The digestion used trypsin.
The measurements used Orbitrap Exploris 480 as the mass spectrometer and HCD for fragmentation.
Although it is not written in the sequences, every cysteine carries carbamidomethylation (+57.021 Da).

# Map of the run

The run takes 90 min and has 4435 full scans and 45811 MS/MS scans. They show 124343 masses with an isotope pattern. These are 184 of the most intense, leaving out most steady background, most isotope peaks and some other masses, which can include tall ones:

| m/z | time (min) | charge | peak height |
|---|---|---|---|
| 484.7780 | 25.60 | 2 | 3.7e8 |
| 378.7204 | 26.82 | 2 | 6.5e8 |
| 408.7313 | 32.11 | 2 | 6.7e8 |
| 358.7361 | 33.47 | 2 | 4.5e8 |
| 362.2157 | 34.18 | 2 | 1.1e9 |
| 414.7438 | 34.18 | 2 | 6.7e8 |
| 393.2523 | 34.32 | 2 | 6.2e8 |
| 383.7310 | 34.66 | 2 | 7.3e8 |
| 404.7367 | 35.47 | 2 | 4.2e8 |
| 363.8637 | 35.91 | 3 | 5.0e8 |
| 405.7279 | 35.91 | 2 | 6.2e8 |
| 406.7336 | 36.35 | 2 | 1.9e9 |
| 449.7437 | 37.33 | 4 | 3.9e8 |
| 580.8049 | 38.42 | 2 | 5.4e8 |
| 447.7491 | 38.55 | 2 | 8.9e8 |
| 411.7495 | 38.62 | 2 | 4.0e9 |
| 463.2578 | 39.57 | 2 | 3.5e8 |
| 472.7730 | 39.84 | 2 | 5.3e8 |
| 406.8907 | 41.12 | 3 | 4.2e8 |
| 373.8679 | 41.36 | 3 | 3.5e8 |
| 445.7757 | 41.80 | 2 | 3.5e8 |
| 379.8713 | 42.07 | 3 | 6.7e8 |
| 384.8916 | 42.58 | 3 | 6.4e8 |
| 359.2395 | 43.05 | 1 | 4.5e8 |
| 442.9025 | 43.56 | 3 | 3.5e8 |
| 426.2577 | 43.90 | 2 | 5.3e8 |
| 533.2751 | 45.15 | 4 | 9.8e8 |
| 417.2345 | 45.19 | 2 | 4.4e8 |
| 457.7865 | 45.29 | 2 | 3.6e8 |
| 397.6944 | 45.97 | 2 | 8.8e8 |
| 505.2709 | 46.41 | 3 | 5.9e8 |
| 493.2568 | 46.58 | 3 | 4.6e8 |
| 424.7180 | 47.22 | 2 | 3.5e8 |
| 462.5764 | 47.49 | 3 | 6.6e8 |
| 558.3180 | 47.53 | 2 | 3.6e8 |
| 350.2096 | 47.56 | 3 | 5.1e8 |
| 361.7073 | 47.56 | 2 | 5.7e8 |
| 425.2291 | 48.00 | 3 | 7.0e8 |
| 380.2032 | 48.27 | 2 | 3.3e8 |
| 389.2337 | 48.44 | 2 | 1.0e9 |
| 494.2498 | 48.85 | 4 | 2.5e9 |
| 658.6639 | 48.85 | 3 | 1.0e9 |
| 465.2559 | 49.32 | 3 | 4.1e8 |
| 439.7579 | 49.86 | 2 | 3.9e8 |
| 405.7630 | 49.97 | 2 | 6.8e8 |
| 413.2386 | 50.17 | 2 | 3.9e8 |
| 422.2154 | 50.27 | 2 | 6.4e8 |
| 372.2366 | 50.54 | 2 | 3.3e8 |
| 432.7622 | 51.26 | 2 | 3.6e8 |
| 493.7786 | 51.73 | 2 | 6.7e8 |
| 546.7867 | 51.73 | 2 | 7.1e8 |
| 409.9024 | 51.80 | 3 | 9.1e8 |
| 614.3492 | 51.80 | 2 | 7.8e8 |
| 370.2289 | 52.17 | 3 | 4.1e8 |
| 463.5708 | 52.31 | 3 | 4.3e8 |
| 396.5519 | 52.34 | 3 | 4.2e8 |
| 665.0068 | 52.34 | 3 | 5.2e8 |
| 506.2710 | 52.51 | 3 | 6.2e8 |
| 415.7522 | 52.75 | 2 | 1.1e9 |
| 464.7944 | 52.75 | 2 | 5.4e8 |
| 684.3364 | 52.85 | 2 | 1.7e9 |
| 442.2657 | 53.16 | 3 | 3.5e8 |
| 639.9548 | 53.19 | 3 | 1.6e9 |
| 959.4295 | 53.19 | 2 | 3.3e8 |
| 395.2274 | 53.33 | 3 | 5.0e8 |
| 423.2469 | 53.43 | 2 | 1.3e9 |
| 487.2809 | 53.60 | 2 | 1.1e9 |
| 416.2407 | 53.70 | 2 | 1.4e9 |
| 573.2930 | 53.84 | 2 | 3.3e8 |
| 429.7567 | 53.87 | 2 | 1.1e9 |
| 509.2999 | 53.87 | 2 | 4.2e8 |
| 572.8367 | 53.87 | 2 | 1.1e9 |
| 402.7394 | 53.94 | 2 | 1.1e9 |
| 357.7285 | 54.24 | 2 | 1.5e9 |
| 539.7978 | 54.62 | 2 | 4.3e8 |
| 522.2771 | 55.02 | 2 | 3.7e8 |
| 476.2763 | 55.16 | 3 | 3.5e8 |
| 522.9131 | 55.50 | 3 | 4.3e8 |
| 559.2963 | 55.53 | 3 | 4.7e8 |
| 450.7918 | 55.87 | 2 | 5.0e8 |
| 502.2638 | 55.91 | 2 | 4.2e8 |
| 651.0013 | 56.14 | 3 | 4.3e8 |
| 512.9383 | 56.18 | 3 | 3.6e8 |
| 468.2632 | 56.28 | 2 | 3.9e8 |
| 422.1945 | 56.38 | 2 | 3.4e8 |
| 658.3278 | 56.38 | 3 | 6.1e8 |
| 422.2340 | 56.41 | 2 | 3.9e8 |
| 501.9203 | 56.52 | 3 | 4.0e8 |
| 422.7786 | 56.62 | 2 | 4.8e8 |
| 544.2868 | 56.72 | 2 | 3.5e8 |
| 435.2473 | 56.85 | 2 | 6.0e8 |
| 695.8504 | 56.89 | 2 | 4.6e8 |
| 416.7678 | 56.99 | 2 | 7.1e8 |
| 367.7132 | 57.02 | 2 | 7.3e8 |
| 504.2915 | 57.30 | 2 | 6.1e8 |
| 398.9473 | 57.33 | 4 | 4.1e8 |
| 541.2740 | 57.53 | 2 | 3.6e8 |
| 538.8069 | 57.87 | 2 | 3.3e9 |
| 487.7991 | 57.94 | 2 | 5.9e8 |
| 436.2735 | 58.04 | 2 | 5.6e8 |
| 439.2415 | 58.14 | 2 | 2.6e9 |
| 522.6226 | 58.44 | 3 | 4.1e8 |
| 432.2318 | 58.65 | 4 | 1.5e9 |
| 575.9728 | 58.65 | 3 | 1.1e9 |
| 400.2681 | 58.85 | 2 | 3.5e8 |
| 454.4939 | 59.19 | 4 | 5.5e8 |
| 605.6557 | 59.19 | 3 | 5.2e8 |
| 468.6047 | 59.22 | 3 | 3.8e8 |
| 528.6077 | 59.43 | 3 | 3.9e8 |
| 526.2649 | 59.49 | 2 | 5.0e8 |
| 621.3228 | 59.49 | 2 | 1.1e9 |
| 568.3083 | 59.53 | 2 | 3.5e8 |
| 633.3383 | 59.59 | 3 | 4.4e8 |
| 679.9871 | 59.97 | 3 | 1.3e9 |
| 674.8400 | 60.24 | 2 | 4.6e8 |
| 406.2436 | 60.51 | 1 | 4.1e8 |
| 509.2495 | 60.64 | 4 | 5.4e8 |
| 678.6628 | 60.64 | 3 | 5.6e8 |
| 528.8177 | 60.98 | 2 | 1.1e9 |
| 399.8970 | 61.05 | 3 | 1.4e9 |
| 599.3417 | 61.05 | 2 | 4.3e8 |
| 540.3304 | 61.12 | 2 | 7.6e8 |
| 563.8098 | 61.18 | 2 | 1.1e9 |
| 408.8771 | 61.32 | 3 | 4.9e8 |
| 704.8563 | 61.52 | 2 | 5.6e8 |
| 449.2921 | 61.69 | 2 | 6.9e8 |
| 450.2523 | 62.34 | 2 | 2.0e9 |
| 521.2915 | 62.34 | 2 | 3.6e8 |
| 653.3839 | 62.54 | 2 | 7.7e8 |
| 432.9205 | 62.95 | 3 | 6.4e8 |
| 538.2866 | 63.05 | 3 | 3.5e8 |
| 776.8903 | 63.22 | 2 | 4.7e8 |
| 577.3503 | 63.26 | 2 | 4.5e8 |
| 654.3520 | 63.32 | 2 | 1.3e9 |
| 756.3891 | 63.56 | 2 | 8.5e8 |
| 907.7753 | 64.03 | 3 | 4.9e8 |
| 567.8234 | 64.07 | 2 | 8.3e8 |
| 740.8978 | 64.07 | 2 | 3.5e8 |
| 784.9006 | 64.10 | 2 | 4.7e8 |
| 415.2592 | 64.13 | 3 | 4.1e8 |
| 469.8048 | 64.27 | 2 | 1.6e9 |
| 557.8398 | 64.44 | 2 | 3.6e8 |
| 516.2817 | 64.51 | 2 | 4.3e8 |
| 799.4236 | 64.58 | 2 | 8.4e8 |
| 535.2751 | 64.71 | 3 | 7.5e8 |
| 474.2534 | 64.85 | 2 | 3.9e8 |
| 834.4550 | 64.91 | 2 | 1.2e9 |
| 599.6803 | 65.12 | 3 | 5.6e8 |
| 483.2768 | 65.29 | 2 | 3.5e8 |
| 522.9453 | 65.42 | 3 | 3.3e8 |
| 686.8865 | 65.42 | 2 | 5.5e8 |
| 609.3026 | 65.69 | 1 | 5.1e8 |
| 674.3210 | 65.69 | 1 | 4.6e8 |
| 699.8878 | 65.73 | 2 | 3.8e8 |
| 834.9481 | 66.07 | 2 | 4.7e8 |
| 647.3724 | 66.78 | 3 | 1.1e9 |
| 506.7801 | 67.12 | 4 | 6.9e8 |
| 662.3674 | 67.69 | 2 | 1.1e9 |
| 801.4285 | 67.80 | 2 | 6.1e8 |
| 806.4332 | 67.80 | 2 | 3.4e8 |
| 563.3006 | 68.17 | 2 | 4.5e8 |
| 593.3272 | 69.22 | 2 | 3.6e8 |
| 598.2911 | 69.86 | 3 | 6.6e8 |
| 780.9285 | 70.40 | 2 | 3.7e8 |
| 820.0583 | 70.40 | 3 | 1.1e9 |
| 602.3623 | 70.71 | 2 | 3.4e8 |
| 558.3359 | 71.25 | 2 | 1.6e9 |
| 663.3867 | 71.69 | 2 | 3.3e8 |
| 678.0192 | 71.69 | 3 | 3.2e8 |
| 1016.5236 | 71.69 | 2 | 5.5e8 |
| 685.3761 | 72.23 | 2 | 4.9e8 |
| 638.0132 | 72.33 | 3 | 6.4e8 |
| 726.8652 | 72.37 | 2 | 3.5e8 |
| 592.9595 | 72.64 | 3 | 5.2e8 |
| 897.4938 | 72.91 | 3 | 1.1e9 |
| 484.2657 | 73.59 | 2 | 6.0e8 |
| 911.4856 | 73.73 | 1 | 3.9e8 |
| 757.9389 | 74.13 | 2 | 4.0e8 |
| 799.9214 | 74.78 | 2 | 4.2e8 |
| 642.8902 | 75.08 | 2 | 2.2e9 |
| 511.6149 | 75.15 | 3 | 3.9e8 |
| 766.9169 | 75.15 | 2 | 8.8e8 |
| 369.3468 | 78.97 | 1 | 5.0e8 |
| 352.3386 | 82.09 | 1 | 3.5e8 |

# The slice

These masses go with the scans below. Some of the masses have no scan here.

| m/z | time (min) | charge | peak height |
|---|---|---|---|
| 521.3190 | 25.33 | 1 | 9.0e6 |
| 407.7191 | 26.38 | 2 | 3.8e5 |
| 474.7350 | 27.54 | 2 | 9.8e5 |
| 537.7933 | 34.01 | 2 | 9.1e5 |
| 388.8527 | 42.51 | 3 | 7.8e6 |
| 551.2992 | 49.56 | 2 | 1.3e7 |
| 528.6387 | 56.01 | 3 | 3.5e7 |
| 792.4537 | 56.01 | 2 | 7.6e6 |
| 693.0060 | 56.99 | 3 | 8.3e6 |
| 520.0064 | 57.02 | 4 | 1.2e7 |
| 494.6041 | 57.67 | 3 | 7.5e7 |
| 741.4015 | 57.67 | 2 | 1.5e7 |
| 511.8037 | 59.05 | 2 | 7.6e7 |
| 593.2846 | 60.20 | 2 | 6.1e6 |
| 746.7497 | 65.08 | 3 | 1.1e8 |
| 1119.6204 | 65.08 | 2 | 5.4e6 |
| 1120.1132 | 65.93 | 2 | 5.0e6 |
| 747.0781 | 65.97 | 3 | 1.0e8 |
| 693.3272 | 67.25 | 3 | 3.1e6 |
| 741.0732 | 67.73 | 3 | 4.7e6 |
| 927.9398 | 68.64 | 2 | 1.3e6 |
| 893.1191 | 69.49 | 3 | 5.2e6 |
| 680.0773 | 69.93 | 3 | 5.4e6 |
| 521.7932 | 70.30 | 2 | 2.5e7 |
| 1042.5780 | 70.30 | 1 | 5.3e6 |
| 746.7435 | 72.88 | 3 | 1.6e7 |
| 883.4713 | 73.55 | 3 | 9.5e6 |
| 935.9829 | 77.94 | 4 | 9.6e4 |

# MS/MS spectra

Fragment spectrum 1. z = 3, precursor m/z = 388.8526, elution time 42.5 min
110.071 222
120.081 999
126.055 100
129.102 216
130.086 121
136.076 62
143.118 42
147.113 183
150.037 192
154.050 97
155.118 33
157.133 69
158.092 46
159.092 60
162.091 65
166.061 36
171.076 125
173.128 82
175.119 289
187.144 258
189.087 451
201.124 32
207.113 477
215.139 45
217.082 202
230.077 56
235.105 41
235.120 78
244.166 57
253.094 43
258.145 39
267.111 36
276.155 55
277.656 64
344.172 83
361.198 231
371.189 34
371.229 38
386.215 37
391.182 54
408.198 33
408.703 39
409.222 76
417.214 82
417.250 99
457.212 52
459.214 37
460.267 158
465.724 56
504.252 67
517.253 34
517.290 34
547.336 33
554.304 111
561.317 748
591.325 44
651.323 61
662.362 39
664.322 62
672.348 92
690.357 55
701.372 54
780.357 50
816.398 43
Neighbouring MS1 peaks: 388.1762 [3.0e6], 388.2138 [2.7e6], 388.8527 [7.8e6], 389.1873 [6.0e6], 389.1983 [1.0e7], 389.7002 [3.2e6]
Assigned peaks: no assignments
Assignment: no reliable match

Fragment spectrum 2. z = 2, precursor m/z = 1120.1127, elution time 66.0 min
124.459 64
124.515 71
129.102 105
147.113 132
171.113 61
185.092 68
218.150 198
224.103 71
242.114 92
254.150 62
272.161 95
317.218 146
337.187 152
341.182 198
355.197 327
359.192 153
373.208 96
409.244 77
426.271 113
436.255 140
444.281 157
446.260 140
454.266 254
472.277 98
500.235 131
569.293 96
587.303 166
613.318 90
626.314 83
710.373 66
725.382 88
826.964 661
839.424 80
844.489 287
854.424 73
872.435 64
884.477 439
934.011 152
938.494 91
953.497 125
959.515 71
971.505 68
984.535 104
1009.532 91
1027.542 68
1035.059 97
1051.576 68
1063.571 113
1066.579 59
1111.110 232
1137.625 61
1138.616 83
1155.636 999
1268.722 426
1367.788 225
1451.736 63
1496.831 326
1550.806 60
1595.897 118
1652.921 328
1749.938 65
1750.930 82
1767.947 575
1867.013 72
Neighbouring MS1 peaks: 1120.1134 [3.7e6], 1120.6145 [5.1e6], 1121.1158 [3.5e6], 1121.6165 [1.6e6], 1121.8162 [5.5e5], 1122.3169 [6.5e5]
Assigned peaks:
- y(1) +K, 147.113
- y(2) +A, 218.150
- y(3) +V, 317.218
- y(4) +E, 446.260
- y(7) +RLE, 844.489
- y(8) +D, 959.515
- y(10) +PV, 1155.636
- y(11) +L, 1268.722
- y(12) +V, 1367.788
- y(13) +E, 1496.831
- y(14) +V, 1595.897
- y(15) +G, 1652.921
- y(15)^2+, 826.964
- y(16) +N[Deamidated], 1767.947
- y(16)^2+, 884.477
- y(17) +V, 1867.013
- y(17)^2+, 934.011
- y(18)^2+ +T, 984.535
- y(19)^2+ +T, 1035.059
- y(20)^2+ +G, 1063.571
- b(2) +IG, 171.113
- b(3) +T, 272.161
- b(4) +T, 373.208
- b(5) +V, 472.277
- b(6) +N[Deamidated], 587.303
- b(9) +GVE, 872.435
- b(10) +V, 971.505
- y(1)-H2O, 129.102
- y(10)-H2O, 1137.625
- y(10)-NH3, 1138.616
- y(16)-H2O, 1749.938
- y(16)-NH3, 1750.930
- b(3)-H2O, 254.150
- b(4)-H2O, 355.197
- b(5)-H2O, 454.266
- b(6)-H2O, 569.293
- b(7)-H2O, 626.314
- b(8)-H2O, 725.382
- b(9)-H2O, 854.424
- b(10)-H2O, 953.497
- b(11)-H2O, 1066.579
- a(5), 444.281
- precursor-H2O^2+, 1111.110
- int GTTV, 359.192
Assignment: IGTTVN[Deamidated]GVEVLPVDRLEEVAK (99%)

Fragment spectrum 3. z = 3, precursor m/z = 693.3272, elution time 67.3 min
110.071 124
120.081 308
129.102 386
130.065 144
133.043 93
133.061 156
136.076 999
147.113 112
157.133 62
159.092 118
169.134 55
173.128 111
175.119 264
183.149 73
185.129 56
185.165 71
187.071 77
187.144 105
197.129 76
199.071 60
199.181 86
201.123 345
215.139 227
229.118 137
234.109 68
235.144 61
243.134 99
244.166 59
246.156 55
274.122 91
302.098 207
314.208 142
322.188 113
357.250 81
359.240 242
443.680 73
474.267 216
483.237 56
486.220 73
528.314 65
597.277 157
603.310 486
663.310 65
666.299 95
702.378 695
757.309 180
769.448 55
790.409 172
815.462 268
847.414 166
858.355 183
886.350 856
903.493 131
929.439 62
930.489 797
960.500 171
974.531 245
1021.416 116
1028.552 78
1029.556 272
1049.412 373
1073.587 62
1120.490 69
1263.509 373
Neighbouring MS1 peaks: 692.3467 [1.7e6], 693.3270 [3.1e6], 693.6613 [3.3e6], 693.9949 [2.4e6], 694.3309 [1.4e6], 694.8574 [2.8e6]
Assigned peaks:
- y(1) +R, 175.119
- y(2) +A, 246.156
- y(3) +L, 359.240
- y(4) +D, 474.267
- y(5) +E, 603.310
- y(6) +V, 702.378
- y(7) +I, 815.462
- y(8) +D, 930.489
- y(9) +V, 1029.556
- b(3) +RYY, 483.237
- b(5) +GG, 597.277
- b(6) +C, 757.309
- b(7) +E, 886.350
- b(7)^2+, 443.680
- b(8) +Y, 1049.412
- b(10) +VD, 1263.509
- a(7), 858.355
- a(8), 1021.416
- int LA-CO, 157.133
- int LA, 185.129
- int DI-CO, 201.123
- int DI, 229.118
- C(cam) immonium, 133.043
- Y immonium, 136.076
Assignment: RYYGGCEYVDIVEDLAR (99%)

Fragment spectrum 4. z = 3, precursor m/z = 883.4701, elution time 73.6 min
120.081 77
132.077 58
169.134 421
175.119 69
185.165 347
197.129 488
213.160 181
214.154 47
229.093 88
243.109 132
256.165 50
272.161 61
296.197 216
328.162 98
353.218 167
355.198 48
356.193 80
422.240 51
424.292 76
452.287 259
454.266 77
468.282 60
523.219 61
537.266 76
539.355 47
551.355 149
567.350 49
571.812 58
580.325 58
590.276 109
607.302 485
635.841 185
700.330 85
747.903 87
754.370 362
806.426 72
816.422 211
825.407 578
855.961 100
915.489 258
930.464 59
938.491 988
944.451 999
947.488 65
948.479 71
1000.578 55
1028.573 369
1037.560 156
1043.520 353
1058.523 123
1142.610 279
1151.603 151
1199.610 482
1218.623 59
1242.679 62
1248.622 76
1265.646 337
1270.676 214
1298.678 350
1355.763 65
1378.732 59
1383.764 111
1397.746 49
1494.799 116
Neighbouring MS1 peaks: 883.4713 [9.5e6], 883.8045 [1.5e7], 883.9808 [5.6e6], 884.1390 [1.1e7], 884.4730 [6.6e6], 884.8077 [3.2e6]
Assigned peaks:
- y(1) +R, 175.119
- y(5), 607.302
- y(6) +F, 754.370
- y(7) +A, 825.407
- y(8) +L, 938.491
- y(9) +V, 1037.560
- y(10) +N, 1151.603
- y(11) +N, 1265.646
- y(12) +I, 1378.732
- y(22)^2+, 1218.623
- b(2) +VI, 213.160
- b(8), 816.422
- b(9) +V, 915.489
- b(10) +I, 1028.573
- b(11) +N, 1142.610
- b(11)^2+, 571.812
- b(12) +Q, 1270.676
- b(12)^2+, 635.841
- b(13) +I, 1383.764
- b(15)^2+ +NN, 806.426
- b(16)^2+ +V, 855.961
- y(5)-NH3, 590.276
- y(11)-NH3, 1248.622
- a(2), 185.165
- a(10), 1000.578
- a(12), 1242.679
- a(13), 1355.763
- int NN, 229.093
- int NQ, 243.109
- int NNV, 328.162
- int INQ, 356.193
- F immonium, 120.081
Assignment: VISTGRSDVINQINNVLAFPGMFR (98%)

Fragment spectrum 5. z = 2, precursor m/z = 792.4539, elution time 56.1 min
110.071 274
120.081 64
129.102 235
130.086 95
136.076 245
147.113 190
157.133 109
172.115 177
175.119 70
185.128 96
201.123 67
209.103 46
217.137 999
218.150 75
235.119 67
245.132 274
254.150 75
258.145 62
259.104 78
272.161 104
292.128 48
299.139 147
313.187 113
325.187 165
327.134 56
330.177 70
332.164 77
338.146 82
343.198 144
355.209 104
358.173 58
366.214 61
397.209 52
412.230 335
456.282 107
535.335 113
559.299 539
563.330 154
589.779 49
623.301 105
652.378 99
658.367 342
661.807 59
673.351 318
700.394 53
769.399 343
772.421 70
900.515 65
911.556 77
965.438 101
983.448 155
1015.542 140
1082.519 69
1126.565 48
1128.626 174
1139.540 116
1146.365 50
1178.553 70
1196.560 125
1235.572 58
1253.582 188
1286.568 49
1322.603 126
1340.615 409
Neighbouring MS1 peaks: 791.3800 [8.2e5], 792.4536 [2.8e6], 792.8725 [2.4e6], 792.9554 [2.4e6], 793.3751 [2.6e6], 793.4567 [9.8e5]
Assigned peaks:
- y(1) +K, 147.113
- y(6), 673.351
- y(7) +V, 772.421
- y(8) +K, 900.515
- y(9) +D, 1015.542
- y(10) +I, 1128.626
- y(13)^2+ +SAI, 700.394
- b(2) +AL, 185.128
- b(3) +S, 272.161
- b(4) +A, 343.198
- b(5) +I, 456.282
- b(9), 911.556
- y(1)-H2O, 129.102
- y(1)-NH3, 130.086
- y(2)-H2O, 258.145
- b(3)-H2O, 254.150
- b(4)-H2O, 325.187
- a(2), 157.133
Assignment: ALSAIIDKVPSNVEK (99%)

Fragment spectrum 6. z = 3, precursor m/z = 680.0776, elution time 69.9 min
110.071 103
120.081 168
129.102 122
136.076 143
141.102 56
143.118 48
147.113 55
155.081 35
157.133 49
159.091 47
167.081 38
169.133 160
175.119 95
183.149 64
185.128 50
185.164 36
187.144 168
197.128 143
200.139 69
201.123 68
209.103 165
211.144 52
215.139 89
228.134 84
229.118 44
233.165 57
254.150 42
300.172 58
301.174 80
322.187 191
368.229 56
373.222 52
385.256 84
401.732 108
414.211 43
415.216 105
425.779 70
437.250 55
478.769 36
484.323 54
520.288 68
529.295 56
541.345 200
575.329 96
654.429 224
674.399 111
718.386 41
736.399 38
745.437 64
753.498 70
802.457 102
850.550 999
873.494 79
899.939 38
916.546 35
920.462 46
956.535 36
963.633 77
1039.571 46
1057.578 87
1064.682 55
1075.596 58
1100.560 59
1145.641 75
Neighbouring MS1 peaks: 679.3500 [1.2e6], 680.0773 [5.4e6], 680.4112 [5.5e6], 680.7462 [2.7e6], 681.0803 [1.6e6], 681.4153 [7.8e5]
Assigned peaks:
- y(1) +R, 175.119
- y(3) +PI, 385.256
- y(4) +V, 484.323
- y(5) +G, 541.345
- y(6) +I, 654.429
- y(7) +V, 753.498
- y(8) +P, 850.550
- y(8)^2+, 425.779
- y(9) +L, 963.633
- y(10) +T, 1064.682
- b(2) +AH, 209.103
- b(3) +L, 322.187
- b(6) +PGV, 575.329
- b(7) +V, 674.399
- b(8) +A, 745.437
- b(8)^2+, 373.222
- b(9) +G, 802.457
- b(9)^2+, 401.732
- b(10) +A, 873.494
- b(10)^2+, 437.250
- b(12) +TT, 1075.596
- y(3)-NH3, 368.229
- b(11)-H2O, 956.535
- b(11)-H2O^2+, 478.769
- b(12)-H2O, 1057.578
- b(12)-H2O^2+, 529.295
- int PG, 155.081
- int PV-CO, 169.133
- int LP-CO, 183.149
- int TL-CO, 187.144
- int PV, 197.128
- int LP, 211.144
- int TL, 215.139
- int VAG, 228.134
- int PGV, 254.150
- H immonium, 110.071
Assignment: AHLPGVVAGATTLPVIGVPIR (99%)

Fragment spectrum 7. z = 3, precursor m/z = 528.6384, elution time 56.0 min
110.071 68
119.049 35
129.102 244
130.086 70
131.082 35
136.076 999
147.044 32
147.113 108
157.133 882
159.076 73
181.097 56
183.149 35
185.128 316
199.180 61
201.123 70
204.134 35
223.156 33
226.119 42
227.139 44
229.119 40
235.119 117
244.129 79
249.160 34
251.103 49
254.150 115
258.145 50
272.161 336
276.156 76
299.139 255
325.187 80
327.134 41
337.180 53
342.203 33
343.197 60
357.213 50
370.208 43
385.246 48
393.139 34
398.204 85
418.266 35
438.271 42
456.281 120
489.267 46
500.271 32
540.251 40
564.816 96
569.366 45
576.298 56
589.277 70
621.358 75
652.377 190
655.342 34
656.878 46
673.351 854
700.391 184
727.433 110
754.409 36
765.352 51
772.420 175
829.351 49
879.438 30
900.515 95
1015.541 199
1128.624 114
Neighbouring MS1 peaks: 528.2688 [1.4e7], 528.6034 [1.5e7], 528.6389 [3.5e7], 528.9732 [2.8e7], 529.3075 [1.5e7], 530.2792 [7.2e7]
The same neutral mass as scan 5, at another charge and at about the same time. Recurring here: that scan's b(5), y(1), y(6), y(7), y(8), y(9), y(10) and y(13)^2+.
Assigned peaks:
- y(1) +K, 147.113
- y(2) +E, 276.156
- y(4) +NV, 489.267
- y(5) +S, 576.298
- y(6) +P, 673.351
- y(6)^2+, 337.180
- y(7) +V, 772.420
- y(8) +K, 900.515
- y(9) +D, 1015.541
- y(10) +I, 1128.624
- y(10)^2+, 564.816
- y(11)^2+ +I, 621.358
- y(12)^2+ +A, 656.878
- y(13)^2+ +S, 700.391
- b(2) +AL, 185.128
- b(3) +S, 272.161
- b(4) +A, 343.197
- b(5) +I, 456.281
- b(6) +I, 569.366
- y(1)-H2O, 129.102
- y(1)-NH3, 130.086
- y(2)-H2O, 258.145
- y(3)-H2O, 357.213
- y(6)-H2O, 655.342
- y(7)-H2O, 754.409
- b(3)-H2O, 254.150
- b(4)-H2O, 325.187
- b(5)-H2O, 438.271
- a(2), 157.133
- int SA-CO, 131.082
- int SA, 159.076
- int LS, 201.123
- int ID, 229.119
- int DK, 244.129
- int IID, 342.203
- int LSAI, 385.246
- int VPSN, 398.204
Assignment: ALSAIIDKVPSNVEK (99%)

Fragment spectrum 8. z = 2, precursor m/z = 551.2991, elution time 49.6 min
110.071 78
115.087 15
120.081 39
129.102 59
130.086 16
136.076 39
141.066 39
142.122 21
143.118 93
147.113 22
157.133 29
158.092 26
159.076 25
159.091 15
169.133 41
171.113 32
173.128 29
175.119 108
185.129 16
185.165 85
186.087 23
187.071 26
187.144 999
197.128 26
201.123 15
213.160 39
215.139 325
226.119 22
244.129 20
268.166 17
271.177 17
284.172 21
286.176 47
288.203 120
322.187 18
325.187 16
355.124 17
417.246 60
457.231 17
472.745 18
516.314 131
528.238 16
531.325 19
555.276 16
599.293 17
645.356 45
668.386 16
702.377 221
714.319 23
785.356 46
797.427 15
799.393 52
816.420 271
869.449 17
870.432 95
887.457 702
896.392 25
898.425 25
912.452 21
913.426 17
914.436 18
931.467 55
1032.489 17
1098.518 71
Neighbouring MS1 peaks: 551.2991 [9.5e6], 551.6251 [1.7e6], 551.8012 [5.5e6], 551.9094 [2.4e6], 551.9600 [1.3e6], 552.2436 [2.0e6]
Assigned peaks:
- y(1) +R, 175.119
- y(2) +L, 288.203
- y(3) +E, 417.246
- y(4) +V, 516.314
- y(5) +E, 645.356
- y(6) +G, 702.377
- y(7) +N, 816.420
- y(8) +A, 887.457
- b(2) +TL, 215.139
- b(3) +A, 286.176
- y(1)-NH3, 158.092
- y(2)-NH3, 271.177
- y(7)-NH3, 799.393
- y(8)-H2O, 869.449
- y(8)-NH3, 870.432
- b(2)-H2O, 197.128
- b(3)-H2O, 268.166
- a(2), 187.144
- int LA-CO, 157.133
- int GE-CO, 159.076
- int LA, 185.129
- int AN, 186.087
- int GE, 187.071
Assignment: TLANGEVELR (99%)
Further peaks fit a co-eluting peptide: IVAATVGEDEHSVGIR (3+, m/z 551.63): b(2) 213.160, y(5) 531.325, y(6) 668.386, y(7) 797.427, y(8) 912.452, y(10) 1098.518

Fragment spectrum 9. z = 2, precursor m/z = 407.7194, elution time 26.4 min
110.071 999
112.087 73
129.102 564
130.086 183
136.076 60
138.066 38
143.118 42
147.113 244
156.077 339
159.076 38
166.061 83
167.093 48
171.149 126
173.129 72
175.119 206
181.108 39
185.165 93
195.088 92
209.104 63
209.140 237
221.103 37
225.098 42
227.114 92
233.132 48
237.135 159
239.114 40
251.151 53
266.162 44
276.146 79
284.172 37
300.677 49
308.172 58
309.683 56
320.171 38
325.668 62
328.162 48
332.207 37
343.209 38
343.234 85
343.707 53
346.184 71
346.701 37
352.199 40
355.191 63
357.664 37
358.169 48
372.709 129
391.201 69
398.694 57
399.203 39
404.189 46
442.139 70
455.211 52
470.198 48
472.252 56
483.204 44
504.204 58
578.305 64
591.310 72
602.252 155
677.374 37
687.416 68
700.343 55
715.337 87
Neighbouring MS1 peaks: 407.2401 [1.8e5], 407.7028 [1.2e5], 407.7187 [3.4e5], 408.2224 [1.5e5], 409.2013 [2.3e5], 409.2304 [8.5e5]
Assigned peaks:
- y(1) +H, 156.077
- y(2) +A, 227.114
- y(3) +T, 328.162
- y(5) +LH, 578.305
- y(6) +V, 677.374
- b(2) +HV, 237.135
- y(1)-H2O, 138.066
- y(2)-H2O, 209.104
- b(3)-H2O, 332.207
- a(2), 209.140
- precursor-NH3^2+, 399.203
- int LHT, 352.199
- H immonium, 110.071
Assignment: HVLHTAH (95%)

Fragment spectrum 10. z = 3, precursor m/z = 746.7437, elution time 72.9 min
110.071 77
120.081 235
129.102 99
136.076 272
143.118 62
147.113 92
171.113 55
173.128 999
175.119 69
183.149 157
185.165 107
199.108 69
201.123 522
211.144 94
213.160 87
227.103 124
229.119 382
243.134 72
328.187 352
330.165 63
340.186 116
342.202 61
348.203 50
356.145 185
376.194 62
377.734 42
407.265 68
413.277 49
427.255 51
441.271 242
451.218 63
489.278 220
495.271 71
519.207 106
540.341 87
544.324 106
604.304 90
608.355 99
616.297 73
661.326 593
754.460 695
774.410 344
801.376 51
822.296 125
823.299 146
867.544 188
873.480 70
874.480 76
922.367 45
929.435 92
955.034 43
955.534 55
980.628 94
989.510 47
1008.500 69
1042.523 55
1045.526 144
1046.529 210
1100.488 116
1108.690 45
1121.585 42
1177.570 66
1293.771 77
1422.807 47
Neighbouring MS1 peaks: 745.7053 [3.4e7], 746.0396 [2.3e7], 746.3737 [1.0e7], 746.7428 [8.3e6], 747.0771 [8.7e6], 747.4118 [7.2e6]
Assigned peaks:
- y(1) +K, 147.113
- y(3) +FL, 407.265
- y(4) +H, 544.324
- y(6) +PL, 754.460
- y(6)^2+, 377.734
- y(7) +I, 867.544
- y(8) +I, 980.628
- y(9) +Q, 1108.690
- y(11) +GQ, 1293.771
- y(12) +E, 1422.807
- y(16)^2+, 955.034
- b(2) +SI, 201.123
- b(3) +E, 330.165
- y(1)-H2O, 129.102
- a(2), 173.128
- int IEP, 340.186
- int PLH, 348.203
- int PLHF, 495.271
- int PLHFL, 608.355
- int PIEFE, 616.297
- H immonium, 110.071
- F immonium, 120.081
- y(16)^2+ isotope, 955.534
Assignment: SIEPIEFEGQQIIPLHFLK (99%)

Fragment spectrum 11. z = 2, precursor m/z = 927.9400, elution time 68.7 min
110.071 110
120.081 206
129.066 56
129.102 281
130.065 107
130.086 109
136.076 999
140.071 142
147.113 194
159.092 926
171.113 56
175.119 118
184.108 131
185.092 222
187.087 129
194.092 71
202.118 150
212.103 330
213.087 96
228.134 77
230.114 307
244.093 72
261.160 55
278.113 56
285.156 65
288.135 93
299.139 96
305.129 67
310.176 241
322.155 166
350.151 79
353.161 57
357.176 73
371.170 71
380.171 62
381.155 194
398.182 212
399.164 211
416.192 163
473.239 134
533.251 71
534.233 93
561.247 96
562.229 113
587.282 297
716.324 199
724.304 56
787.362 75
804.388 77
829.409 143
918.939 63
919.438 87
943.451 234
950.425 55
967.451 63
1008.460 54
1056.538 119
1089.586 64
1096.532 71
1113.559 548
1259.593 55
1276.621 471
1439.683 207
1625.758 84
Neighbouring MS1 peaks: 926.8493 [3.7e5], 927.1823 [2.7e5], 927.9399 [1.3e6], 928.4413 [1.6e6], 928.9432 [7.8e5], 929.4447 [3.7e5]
Assigned peaks:
- y(1) +K, 147.113
- y(2) +Y, 310.176
- y(3) +Y, 473.239
- y(4) +N, 587.282
- y(5) +E, 716.324
- y(6) +L, 829.409
- y(7) +N, 943.451
- y(8) +L, 1056.538
- y(9) +G, 1113.559
- y(10) +Y, 1276.621
- y(11) +Y, 1439.683
- y(12) +W, 1625.758
- b(2) +QT, 230.114
- b(3) +W, 416.192
- y(1)-H2O, 129.102
- y(1)-NH3, 130.086
- y(9)-NH3, 1096.532
- y(10)-NH3, 1259.593
- b(2)-H2O, 212.103
- b(2)-NH3, 213.087
- b(3)-H2O, 398.182
- b(3)-NH3, 399.164
- b(4)-H2O, 561.247
- b(4)-NH3, 562.229
- b(5)-H2O, 724.304
- b(8)-H2O, 1008.460
- a(2), 202.118
- precursor-H2O^2+, 918.939
- int GL, 171.113
- int LN, 228.134
- int EN, 244.093
- int NY, 278.113
- int GLN, 285.156
- int TW, 288.135
- int WY-CO, 322.155
- int WY, 350.151
- int NLE, 357.176
- Y immonium, 136.076
- W immonium, 159.092
- precursor-H2O^2+ isotope, 919.438
Assignment: QTWYYGLNLENYYK (99%)

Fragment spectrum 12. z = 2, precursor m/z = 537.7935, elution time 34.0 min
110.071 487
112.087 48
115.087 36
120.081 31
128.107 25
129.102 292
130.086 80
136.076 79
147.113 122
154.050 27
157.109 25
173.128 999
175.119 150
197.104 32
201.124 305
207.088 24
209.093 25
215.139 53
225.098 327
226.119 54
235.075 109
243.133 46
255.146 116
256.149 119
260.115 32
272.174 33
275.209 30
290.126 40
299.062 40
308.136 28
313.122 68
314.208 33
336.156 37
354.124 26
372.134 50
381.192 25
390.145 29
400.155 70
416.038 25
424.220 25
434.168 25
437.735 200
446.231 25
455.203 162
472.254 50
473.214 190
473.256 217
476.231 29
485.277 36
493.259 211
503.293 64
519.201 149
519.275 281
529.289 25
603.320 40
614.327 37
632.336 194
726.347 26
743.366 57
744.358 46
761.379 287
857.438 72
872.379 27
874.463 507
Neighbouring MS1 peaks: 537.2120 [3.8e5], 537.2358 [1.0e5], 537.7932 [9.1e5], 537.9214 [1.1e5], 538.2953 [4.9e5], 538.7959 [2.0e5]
Assigned peaks:
- y(1) +K, 147.113
- y(2) +K, 275.209
- y(4) +NN, 503.293
- y(5) +E, 632.336
- y(6) +E, 761.379
- y(6)^2+, 381.192
- y(7) +L, 874.463
- y(7)^2+, 437.735
- b(2) +SI, 201.124
- b(3) +L, 314.208
- y(1)-H2O, 129.102
- y(1)-NH3, 130.086
- y(5)-H2O, 614.327
- y(6)-H2O, 743.366
- y(6)-NH3, 744.358
- y(7)-NH3, 857.438
- a(2), 173.128
- int LE-CO, 215.139
- int LE, 243.133
Assignment: SILEENNKK (99%)

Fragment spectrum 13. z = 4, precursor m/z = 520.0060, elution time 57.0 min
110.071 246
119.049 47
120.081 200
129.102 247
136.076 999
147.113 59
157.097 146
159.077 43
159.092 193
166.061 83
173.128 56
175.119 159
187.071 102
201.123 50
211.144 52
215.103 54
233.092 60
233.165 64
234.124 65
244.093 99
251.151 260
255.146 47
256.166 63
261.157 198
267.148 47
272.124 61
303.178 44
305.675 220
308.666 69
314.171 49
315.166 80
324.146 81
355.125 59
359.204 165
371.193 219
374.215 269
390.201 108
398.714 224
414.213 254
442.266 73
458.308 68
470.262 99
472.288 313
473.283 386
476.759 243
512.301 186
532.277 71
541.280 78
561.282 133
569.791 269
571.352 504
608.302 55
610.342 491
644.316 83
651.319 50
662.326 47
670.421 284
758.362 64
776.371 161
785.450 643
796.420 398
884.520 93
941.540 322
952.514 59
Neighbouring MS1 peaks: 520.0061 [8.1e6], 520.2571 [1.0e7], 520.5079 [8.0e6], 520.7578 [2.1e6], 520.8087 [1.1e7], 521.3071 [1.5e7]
Assigned peaks:
- y(1) +R, 175.119
- y(2) +Q, 303.178
- y(3) +A, 374.215
- y(4) +V, 473.283
- y(5) +H, 610.342
- y(5)^2+, 305.675
- y(6) +W, 796.420
- y(6)^2+, 398.714
- y(8) +GV, 952.514
- y(8)^2+, 476.759
- y(9)^2+ +E, 541.280
- y(10)^2+ +G, 569.791
- y(11)^2+ +Y, 651.319
- b(2) +IH, 251.151
- b(3) +Y, 414.213
- b(4) +F, 561.282
- b(5) +T, 662.326
- b(6) +N, 776.371
- y(6)-NH3^2+, 390.201
- y(9)-H2O^2+, 532.277
- b(5)-H2O, 644.316
- b(6)-H2O, 758.362
- int GE-CO, 159.077
- int GE, 187.071
- int GEG, 244.093
- int WH, 324.146
- H immonium, 110.071
- F immonium, 120.081
- Y immonium, 136.076
- W immonium, 159.092
Assignment: IHYFTNYGEGVWHVAQR (99%)
Further peaks fit a co-eluting peptide: VGVDVVLSPR (2+, m/z 520.81): b(2) 157.097, b(3) 256.166, y(3) 359.204, b(4) 371.193, b(5) 470.262, y(4) 472.288, y(5) 571.352, y(6) 670.421, y(7) 785.450, y(8) 884.520, y(9) 941.540

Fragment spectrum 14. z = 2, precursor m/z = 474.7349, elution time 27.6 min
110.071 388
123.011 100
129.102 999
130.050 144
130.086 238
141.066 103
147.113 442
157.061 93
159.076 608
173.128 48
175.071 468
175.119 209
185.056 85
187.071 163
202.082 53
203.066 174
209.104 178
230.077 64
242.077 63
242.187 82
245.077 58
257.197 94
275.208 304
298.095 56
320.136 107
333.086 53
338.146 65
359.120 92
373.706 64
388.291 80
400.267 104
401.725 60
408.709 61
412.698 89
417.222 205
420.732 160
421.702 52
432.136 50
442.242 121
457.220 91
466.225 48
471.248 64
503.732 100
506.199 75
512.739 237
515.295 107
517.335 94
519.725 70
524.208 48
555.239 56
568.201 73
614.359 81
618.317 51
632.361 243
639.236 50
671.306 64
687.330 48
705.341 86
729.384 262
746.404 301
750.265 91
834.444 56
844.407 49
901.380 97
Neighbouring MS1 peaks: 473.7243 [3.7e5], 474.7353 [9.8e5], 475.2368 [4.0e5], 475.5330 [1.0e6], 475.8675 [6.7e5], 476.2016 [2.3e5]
Assigned peaks:
- y(1) +K, 147.113
- y(2) +K, 275.208
- y(3) +L, 388.291
- y(4) +E, 517.335
- y(5) +D, 632.361
- y(6) +N, 746.404
- y(6)^2+, 373.706
- y(7)^2+ +S, 417.222
- b(2) +DS, 203.066
- b(4) +ND, 432.136
- y(1)-H2O, 129.102
- y(1)-NH3, 130.086
- y(2)-H2O, 257.197
- y(6)-NH3, 729.384
- y(7)-NH3^2+, 408.709
- b(2)-H2O, 185.056
- a(2), 175.071
- precursor-NH3^2+, 466.225
- int NDE, 359.120
Assignment: DSNDELKK (99%)

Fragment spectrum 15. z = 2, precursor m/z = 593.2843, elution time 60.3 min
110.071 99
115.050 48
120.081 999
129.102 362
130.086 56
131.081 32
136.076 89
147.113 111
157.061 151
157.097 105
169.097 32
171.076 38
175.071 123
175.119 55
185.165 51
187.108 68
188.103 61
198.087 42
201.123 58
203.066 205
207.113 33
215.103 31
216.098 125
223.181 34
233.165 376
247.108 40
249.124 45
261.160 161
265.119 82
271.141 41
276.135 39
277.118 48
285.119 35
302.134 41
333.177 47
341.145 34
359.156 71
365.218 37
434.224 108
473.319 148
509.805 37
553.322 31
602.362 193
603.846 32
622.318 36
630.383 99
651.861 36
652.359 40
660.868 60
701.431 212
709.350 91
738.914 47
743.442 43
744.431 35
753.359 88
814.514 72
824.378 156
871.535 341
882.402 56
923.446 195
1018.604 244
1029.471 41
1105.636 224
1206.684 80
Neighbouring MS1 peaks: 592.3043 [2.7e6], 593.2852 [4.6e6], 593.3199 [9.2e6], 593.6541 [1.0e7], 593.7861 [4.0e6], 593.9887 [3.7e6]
Assigned peaks:
- y(1) +K, 147.113
- y(3) +FA, 365.218
- y(5) +EQ, 622.318
- y(6) +M, 753.359
- y(7) +E, 882.402
- y(8) +F, 1029.471
- b(2) +GV, 157.097
- y(1)-NH3, 130.086
- y(2)-NH3, 201.123
- a(2), 129.102
- F immonium, 120.081
Assignment: GVFEMEQFAK (90%)

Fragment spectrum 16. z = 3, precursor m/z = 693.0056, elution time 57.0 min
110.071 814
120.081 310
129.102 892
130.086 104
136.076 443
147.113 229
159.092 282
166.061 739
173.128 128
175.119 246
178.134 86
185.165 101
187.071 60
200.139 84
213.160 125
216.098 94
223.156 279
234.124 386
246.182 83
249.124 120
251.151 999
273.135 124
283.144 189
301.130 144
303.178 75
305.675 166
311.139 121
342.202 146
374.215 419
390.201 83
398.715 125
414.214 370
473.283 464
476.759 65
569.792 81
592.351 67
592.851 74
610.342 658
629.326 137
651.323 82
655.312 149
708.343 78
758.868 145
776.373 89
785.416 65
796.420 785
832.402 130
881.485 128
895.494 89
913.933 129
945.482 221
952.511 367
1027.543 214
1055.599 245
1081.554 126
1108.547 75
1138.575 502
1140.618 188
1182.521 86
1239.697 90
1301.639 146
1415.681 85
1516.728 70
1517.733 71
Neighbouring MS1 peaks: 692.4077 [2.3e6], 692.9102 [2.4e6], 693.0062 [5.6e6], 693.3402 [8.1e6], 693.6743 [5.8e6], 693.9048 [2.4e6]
The same neutral mass as scan 13, at another charge and at about the same time. Shared peaks include that scan's y(5), y(5)^2+, y(6), y(6)^2+, y(8), y(8)^2+, y(10)^2+ and y(11)^2+.
Assigned peaks:
- y(1) +R, 175.119
- y(2) +Q, 303.178
- y(3) +A, 374.215
- y(4) +V, 473.283
- y(5) +H, 610.342
- y(5)^2+, 305.675
- y(6) +W, 796.420
- y(6)^2+, 398.715
- y(7) +V, 895.494
- y(8) +G, 952.511
- y(8)^2+, 476.759
- y(9) +E, 1081.554
- y(10) +G, 1138.575
- y(10)^2+, 569.792
- y(11) +Y, 1301.639
- y(11)^2+, 651.323
- y(12) +N, 1415.681
- y(12)^2+, 708.343
- y(13) +T, 1516.728
- y(13)^2+, 758.868
- y(14)^2+ +F, 832.402
- y(15)^2+ +Y, 913.933
- y(16)^3+ +H, 655.312
- b(2) +IH, 251.151
- b(3) +Y, 414.214
- b(6) +FTN, 776.373
- b(10), 1182.521
- y(6)-NH3^2+, 390.201
- a(2), 223.156
- int GE, 187.071
- int TN, 216.098
- int FT, 249.124
- int HY-CO, 273.135
- int YF-CO, 283.144
- int HY, 301.130
- int YF, 311.139
- H immonium, 110.071
- F immonium, 120.081
- Y immonium, 136.076
- W immonium, 159.092
- y(13) isotope, 1517.733
Assignment: IHYFTNYGEGVWHVAQR (99%)

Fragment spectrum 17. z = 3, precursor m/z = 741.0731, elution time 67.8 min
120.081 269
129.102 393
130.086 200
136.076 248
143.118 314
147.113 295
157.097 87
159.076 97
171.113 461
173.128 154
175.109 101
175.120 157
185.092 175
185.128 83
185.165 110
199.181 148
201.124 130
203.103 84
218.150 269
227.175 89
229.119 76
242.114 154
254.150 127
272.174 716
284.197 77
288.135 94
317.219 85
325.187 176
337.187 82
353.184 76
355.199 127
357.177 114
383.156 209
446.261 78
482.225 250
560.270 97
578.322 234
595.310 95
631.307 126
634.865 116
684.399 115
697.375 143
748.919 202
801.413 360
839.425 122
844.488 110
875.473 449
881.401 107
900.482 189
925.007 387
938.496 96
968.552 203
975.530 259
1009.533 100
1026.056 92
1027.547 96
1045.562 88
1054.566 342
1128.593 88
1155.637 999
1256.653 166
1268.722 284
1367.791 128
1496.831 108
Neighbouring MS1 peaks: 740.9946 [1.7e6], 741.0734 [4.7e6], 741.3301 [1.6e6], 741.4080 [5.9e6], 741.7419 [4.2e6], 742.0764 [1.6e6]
Against scan 2, this peptide measures about 18.01 Da lighter. Shared peaks include that scan's y(2), y(3), y(4), y(7), y(10), y(11), y(12) and y(13). Shifted by that mass, divided by the ion's charge: scan 2's y(16)^2+ to 875.473, y(17)^2+ to 925.007, y(18)^2+ to 975.530, y(19)^2+ to 1026.056, y(20)^2+ to 1054.566.
Assigned peaks:
- y(1) +K, 147.113
- y(2) +A, 218.150
- y(3) +V, 317.219
- y(4) +E, 446.261
- y(7) +RLE, 844.488
- y(10) +PVD, 1155.637
- y(10)^2+, 578.322
- y(11) +L, 1268.722
- y(11)^2+, 634.865
- y(12) +V, 1367.791
- y(12)^2+, 684.399
- y(13) +E, 1496.831
- y(13)^2+, 748.919
- y(16)^2+ +N[Ammonia-loss]GV, 875.473
- y(17)^2+ +V, 925.007
- y(18)^2+ +T, 975.530
- y(19)^2+ +T, 1026.056
- y(20)^2+ +G, 1054.566
- b(2) +IG, 171.113
- y(1)-H2O, 129.102
- y(1)-NH3, 130.086
- y(2)-NH3, 201.124
- y(20)-H2O^2+, 1045.562
- b(3)-H2O, 254.150
- b(4)-H2O, 355.199
- a(2), 143.118
- int GV, 157.097
- int GT, 159.076
- int TT-CO, 175.109
- int TT-H2O, 185.092
- int TT, 203.103
- int VE, 229.119
- int VN[Ammonia-loss]GV, 353.184
- int N[Ammonia-loss]GVE, 383.156
Assignment: IGTTVN[Ammonia-loss]GVEVLPVDRLEEVAK (70%)

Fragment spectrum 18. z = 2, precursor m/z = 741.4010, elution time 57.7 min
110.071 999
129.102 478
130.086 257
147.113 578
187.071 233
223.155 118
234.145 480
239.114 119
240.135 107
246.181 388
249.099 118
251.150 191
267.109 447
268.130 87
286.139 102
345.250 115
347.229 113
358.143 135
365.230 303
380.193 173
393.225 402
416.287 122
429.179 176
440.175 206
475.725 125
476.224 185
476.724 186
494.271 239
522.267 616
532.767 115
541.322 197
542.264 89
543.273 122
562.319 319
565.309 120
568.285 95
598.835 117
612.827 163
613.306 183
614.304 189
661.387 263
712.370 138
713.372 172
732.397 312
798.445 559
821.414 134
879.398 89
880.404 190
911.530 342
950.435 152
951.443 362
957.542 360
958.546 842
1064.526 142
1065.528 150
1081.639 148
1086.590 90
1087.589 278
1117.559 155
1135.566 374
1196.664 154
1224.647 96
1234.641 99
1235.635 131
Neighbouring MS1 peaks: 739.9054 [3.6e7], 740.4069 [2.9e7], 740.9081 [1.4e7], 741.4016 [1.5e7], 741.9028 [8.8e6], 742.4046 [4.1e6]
Assigned peaks:
- y(1) +K, 147.113
- y(2) +S, 234.145
- y(3) +I, 347.229
- y(5) +SQ, 562.319
- y(6) +V, 661.387
- y(7) +H, 798.445
- y(8) +L, 911.530
- y(10) +GL, 1081.639
- y(10)^2+, 541.322
- y(11) +D, 1196.664
- y(11)^2+, 598.835
- b(2) +EG, 187.071
- b(3) +V, 286.139
- b(8), 821.414
- b(11) +VSQ, 1135.566
- b(11)^2+, 568.285
- y(1)-H2O, 129.102
- y(1)-NH3, 130.086
- b(3)-H2O, 268.130
- b(5)-H2O, 440.175
- b(11)-H2O, 1117.559
- precursor-H2O^2+, 732.397
- int LH-CO, 223.155
- int LH, 251.150
- H immonium, 110.071
Assignment: EGVDGLLHVSQISK (99%)
Further peaks fit a co-eluting peptide: AALHEPMEALAVVK (2+, m/z 739.91): y(2) 246.181, y(3) 345.250, b(4) 393.225, y(4) 416.287, b(5) 522.267, b(8) 879.398, b(9) 950.435, y(9) 957.542, y(10) 1086.590

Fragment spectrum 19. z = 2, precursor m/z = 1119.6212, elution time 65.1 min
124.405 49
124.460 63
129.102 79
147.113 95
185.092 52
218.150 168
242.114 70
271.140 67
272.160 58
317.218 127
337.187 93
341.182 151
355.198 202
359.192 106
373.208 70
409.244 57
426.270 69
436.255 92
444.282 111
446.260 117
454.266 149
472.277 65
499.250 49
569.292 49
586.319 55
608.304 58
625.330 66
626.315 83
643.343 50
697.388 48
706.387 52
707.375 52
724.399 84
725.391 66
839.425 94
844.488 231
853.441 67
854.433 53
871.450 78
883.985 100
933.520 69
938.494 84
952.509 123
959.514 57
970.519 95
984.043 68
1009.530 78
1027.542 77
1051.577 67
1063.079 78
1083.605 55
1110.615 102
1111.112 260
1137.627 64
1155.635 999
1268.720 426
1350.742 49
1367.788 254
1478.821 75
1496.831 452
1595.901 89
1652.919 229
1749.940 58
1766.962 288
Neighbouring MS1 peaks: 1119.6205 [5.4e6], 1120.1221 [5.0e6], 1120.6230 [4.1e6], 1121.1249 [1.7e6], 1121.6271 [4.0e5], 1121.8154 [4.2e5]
Relative to scan 2, this peptide measures about 0.98 Da lighter. Shared peaks include that scan's y(7), y(8), y(10), y(11), y(12), y(13), y(14) and y(15). Shifted by that mass, divided by the ion's charge: that scan's b(6) to 586.319, b(9) to 871.450, b(10) to 970.519, y(16) to 1766.962, y(16)^2+ to 883.985.
Assigned peaks:
- y(1) +K, 147.113
- y(2) +A, 218.150
- y(3) +V, 317.218
- y(4) +E, 446.260
- y(7) +RLE, 844.488
- y(8) +D, 959.514
- y(10) +PV, 1155.635
- y(11) +L, 1268.720
- y(12) +V, 1367.788
- y(13) +E, 1496.831
- y(14) +V, 1595.901
- y(15) +G, 1652.919
- y(16) +N, 1766.962
- y(16)^2+, 883.985
- y(17)^2+ +V, 933.520
- y(18)^2+ +T, 984.043
- y(20)^2+ +GT, 1063.079
- b(3) +IGT, 272.160
- b(4) +T, 373.208
- b(5) +V, 472.277
- b(6) +N, 586.319
- b(7) +G, 643.343
- b(9) +VE, 871.450
- b(10) +V, 970.519
- b(11) +L, 1083.605
- y(1)-H2O, 129.102
- y(10)-H2O, 1137.627
- y(13)-H2O, 1478.821
- y(16)-NH3, 1749.940
- b(4)-H2O, 355.198
- b(5)-H2O, 454.266
- b(6)-NH3, 569.292
- b(7)-H2O, 625.330
- b(7)-NH3, 626.315
- b(8)-H2O, 724.399
- b(9)-H2O, 853.441
- b(10)-H2O, 952.509
- a(5), 444.282
- precursor-H2O^2+, 1110.615
- precursor-NH3^2+, 1111.112
- int VNG, 271.140
- int GTTV, 359.192
Assignment: IGTTVNGVEVLPVDRLEEVAK (99%)

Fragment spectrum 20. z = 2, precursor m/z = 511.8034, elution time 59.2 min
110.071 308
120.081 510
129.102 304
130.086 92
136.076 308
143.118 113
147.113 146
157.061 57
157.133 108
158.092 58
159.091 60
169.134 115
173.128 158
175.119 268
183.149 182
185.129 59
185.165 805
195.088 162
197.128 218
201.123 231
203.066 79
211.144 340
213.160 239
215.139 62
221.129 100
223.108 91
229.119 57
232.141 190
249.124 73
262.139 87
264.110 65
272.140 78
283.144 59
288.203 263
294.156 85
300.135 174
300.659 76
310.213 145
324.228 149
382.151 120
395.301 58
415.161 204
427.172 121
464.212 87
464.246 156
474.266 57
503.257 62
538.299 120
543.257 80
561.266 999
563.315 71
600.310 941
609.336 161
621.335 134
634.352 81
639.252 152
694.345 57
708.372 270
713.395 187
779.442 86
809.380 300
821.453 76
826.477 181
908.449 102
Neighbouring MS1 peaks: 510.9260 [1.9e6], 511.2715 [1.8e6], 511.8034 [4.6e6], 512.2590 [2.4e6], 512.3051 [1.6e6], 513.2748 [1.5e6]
Assigned peaks:
- y(1) +R, 175.119
- y(2) +G, 232.141
- y(5) +GVD, 503.257
- y(6) +P, 600.310
- y(6)^2+, 300.659
- y(7) +L, 713.395
- y(8) +L, 826.477
- b(2) +VP, 197.128
- b(3) +L, 310.213
- y(1)-NH3, 158.092
- a(2), 169.134
- int PLL, 324.228
Assignment: VPLLPGVDGR (99%)

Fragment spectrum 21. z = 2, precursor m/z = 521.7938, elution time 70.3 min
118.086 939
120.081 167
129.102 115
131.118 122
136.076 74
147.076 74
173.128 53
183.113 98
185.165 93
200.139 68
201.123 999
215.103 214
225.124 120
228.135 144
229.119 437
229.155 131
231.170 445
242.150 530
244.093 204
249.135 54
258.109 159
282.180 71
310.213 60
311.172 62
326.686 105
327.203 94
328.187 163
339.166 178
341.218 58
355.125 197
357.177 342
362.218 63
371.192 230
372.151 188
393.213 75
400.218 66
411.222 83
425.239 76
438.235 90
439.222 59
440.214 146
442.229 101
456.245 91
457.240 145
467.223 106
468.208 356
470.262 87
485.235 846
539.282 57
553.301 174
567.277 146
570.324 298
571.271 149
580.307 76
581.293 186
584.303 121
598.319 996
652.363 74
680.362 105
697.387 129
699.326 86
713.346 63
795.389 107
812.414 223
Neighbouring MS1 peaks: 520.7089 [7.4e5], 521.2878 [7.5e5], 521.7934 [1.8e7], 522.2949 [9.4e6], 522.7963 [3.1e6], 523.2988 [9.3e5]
Assigned peaks:
- y(1) +V, 118.086
- y(2) +L, 231.170
- b(2) +IQ, 242.150
- b(3) +E, 371.192
- b(4) +N, 485.235
- b(5) +L, 598.319
- b(6) +V, 697.387
- b(7) +D, 812.414
- y(3)-H2O, 328.187
- b(2)-NH3, 225.124
- b(4)-H2O, 467.223
- b(4)-NH3, 468.208
- b(5)-H2O, 580.307
- b(5)-NH3, 581.293
- b(6)-NH3, 680.362
- b(7)-NH3, 795.389
- a(4), 457.240
- a(5), 570.324
- int NL-CO, 200.139
- int DL-CO, 201.123
- int VD, 215.103
- int NL, 228.135
- int DL, 229.119
- int EN, 244.093
- int QE, 258.109
- int NLV, 327.203
- int ENL-H2O, 339.166
- int ENL, 357.177
- int QEN, 372.151
- int NLVD, 442.229
- int ENLV, 456.245
Assignment: IQENLVDLV (98%)

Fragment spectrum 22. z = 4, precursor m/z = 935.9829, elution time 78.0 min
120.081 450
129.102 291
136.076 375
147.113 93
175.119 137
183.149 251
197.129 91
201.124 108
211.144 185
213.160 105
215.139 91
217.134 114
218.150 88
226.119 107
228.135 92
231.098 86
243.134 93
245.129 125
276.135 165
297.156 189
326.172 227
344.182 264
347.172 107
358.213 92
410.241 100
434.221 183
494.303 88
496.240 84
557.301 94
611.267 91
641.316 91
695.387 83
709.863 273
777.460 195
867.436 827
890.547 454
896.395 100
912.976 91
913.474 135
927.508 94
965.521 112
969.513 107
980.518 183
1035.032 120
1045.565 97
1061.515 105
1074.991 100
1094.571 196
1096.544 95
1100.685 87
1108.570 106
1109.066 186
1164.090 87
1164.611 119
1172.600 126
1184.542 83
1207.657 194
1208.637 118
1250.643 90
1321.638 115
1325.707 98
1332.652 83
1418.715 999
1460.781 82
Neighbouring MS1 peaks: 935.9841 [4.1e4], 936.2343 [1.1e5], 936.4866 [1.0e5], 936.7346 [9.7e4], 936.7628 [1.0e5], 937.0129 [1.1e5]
Assigned peaks:
- y(1) +R, 175.119
- y(5), 695.387
- y(8) +AAQ, 965.521
- y(9) +E, 1094.571
- y(10) +I, 1207.657
- y(16)^2+, 912.976
- y(17)^2+ +I, 969.513
- y(18)^2+ +M, 1035.032
- y(19)^2+ +F, 1108.570
- y(20)^2+ +Q, 1172.600
- y(22)^2+ +GV, 1250.643
- y(20)-NH3^2+, 1164.090
- b(10)-NH3, 1096.544
- b(12)-NH3^2+, 641.316
- F immonium, 120.081
- Y immonium, 136.076
- y(16)^2+ isotope, 913.474
- y(19)^2+ isotope, 1109.066
Assignment: QQFDKPLAANQGVQFMIADMATKIEAAQMLIYR (90%)
Further peaks fit a co-eluting peptide: VPDRVPLIPIFQAFPFYHYGVTLEEAMNDYAK (4+, m/z 935.98): y(1) 147.113, b(2) 197.129, y(2) 218.150, y(4) 496.240, b(7) 777.460, b(8) 890.547, b(10) 1100.685

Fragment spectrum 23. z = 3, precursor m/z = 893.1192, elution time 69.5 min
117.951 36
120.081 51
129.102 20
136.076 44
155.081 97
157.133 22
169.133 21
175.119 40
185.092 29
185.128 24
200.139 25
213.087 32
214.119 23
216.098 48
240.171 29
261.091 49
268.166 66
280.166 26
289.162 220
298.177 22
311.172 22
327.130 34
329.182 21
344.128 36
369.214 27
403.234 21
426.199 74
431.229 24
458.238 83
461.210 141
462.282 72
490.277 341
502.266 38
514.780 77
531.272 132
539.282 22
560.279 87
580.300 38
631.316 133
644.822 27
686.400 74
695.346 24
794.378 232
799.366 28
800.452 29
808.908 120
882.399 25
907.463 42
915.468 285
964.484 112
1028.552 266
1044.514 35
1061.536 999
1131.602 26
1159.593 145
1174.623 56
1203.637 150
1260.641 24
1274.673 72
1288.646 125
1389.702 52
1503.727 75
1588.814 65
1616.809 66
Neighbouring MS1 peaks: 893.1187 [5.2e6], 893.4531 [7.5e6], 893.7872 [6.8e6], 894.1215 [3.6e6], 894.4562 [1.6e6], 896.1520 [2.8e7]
Assigned peaks:
- y(1) +R, 175.119
- y(2) +N, 289.162
- y(4) +GD, 461.210
- y(5) +V, 560.279
- y(6) +A, 631.316
- y(7) +Y, 794.378
- y(8) +I, 907.463
- y(9) +G, 964.484
- y(10) +P, 1061.536
- y(10)^2+, 531.272
- y(11) +L, 1174.623
- b(4), 490.277
- b(6) +PV, 686.400
- b(8) +ND, 915.468
- b(8)^2+, 458.238
- b(9) +L, 1028.552
- b(9)^2+, 514.780
- b(10) +M, 1159.593
- b(10)^2+, 580.300
- b(11) +E, 1288.646
- b(11)^2+, 644.822
- b(12)^2+ +T, 695.346
- b(13) +N, 1503.727
- b(14) +L, 1616.809
- b(14)^2+, 808.908
- y(10)-NH3, 1044.514
- a(4), 462.282
- a(10), 1131.602
- a(11), 1260.641
- a(14), 1588.814
- int PG, 155.081
- int VN, 214.119
- int TN, 216.098
- int ME, 261.091
- int LPG, 268.166
- int PVN, 311.172
- int TNL, 329.182
- int PVND, 426.199
- int GYIP, 431.229
- int PGIYA, 502.266
- int PVNDL, 539.282
- Y immonium, 136.076
Assignment: RGYIPVNDLMETNLPGIYAVGDNR (99%)

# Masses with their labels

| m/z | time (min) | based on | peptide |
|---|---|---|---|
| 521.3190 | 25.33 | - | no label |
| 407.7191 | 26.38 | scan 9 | HVLHTAH |
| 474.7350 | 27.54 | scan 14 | DSNDELKK |
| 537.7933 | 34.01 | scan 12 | SILEENNKK |
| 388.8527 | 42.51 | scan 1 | no label |
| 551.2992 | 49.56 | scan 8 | TLANGEVELR |
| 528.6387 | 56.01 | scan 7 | ALSAIIDKVPSNVEK |
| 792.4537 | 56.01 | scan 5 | ALSAIIDKVPSNVEK |
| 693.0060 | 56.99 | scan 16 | IHYFTNYGEGVWHVAQR |
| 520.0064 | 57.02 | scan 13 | IHYFTNYGEGVWHVAQR |
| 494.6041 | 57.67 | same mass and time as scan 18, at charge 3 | EGVDGLLHVSQISK |
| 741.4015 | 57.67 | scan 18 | EGVDGLLHVSQISK |
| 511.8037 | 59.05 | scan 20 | VPLLPGVDGR |
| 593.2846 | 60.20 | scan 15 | GVFEMEQFAK |
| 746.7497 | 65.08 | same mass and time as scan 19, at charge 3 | IGTTVNGVEVLPVDRLEEVAK |
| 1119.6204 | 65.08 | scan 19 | IGTTVNGVEVLPVDRLEEVAK |
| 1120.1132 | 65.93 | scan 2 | IGTTVN[Deamidated]GVEVLPVDRLEEVAK |
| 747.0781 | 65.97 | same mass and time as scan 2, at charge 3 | IGTTVN[Deamidated]GVEVLPVDRLEEVAK |
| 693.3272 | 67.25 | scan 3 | RYYGGCEYVDIVEDLAR |
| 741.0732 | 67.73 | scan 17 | IGTTVN[Ammonia-loss]GVEVLPVDRLEEVAK (uncertain) |
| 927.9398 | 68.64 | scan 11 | QTWYYGLNLENYYK |
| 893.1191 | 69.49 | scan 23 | RGYIPVNDLMETNLPGIYAVGDNR |
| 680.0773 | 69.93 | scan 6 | AHLPGVVAGATTLPVIGVPIR |
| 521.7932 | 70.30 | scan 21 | IQENLVDLV |
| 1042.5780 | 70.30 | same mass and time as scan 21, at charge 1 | IQENLVDLV |
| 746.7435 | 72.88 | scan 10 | SIEPIEFEGQQIIPLHFLK |
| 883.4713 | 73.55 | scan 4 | VISTGRSDVINQINNVLAFPGMFR |
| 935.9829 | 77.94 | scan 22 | QQFDKPLAANQGVQFMIADMATKIEAAQMLIYR |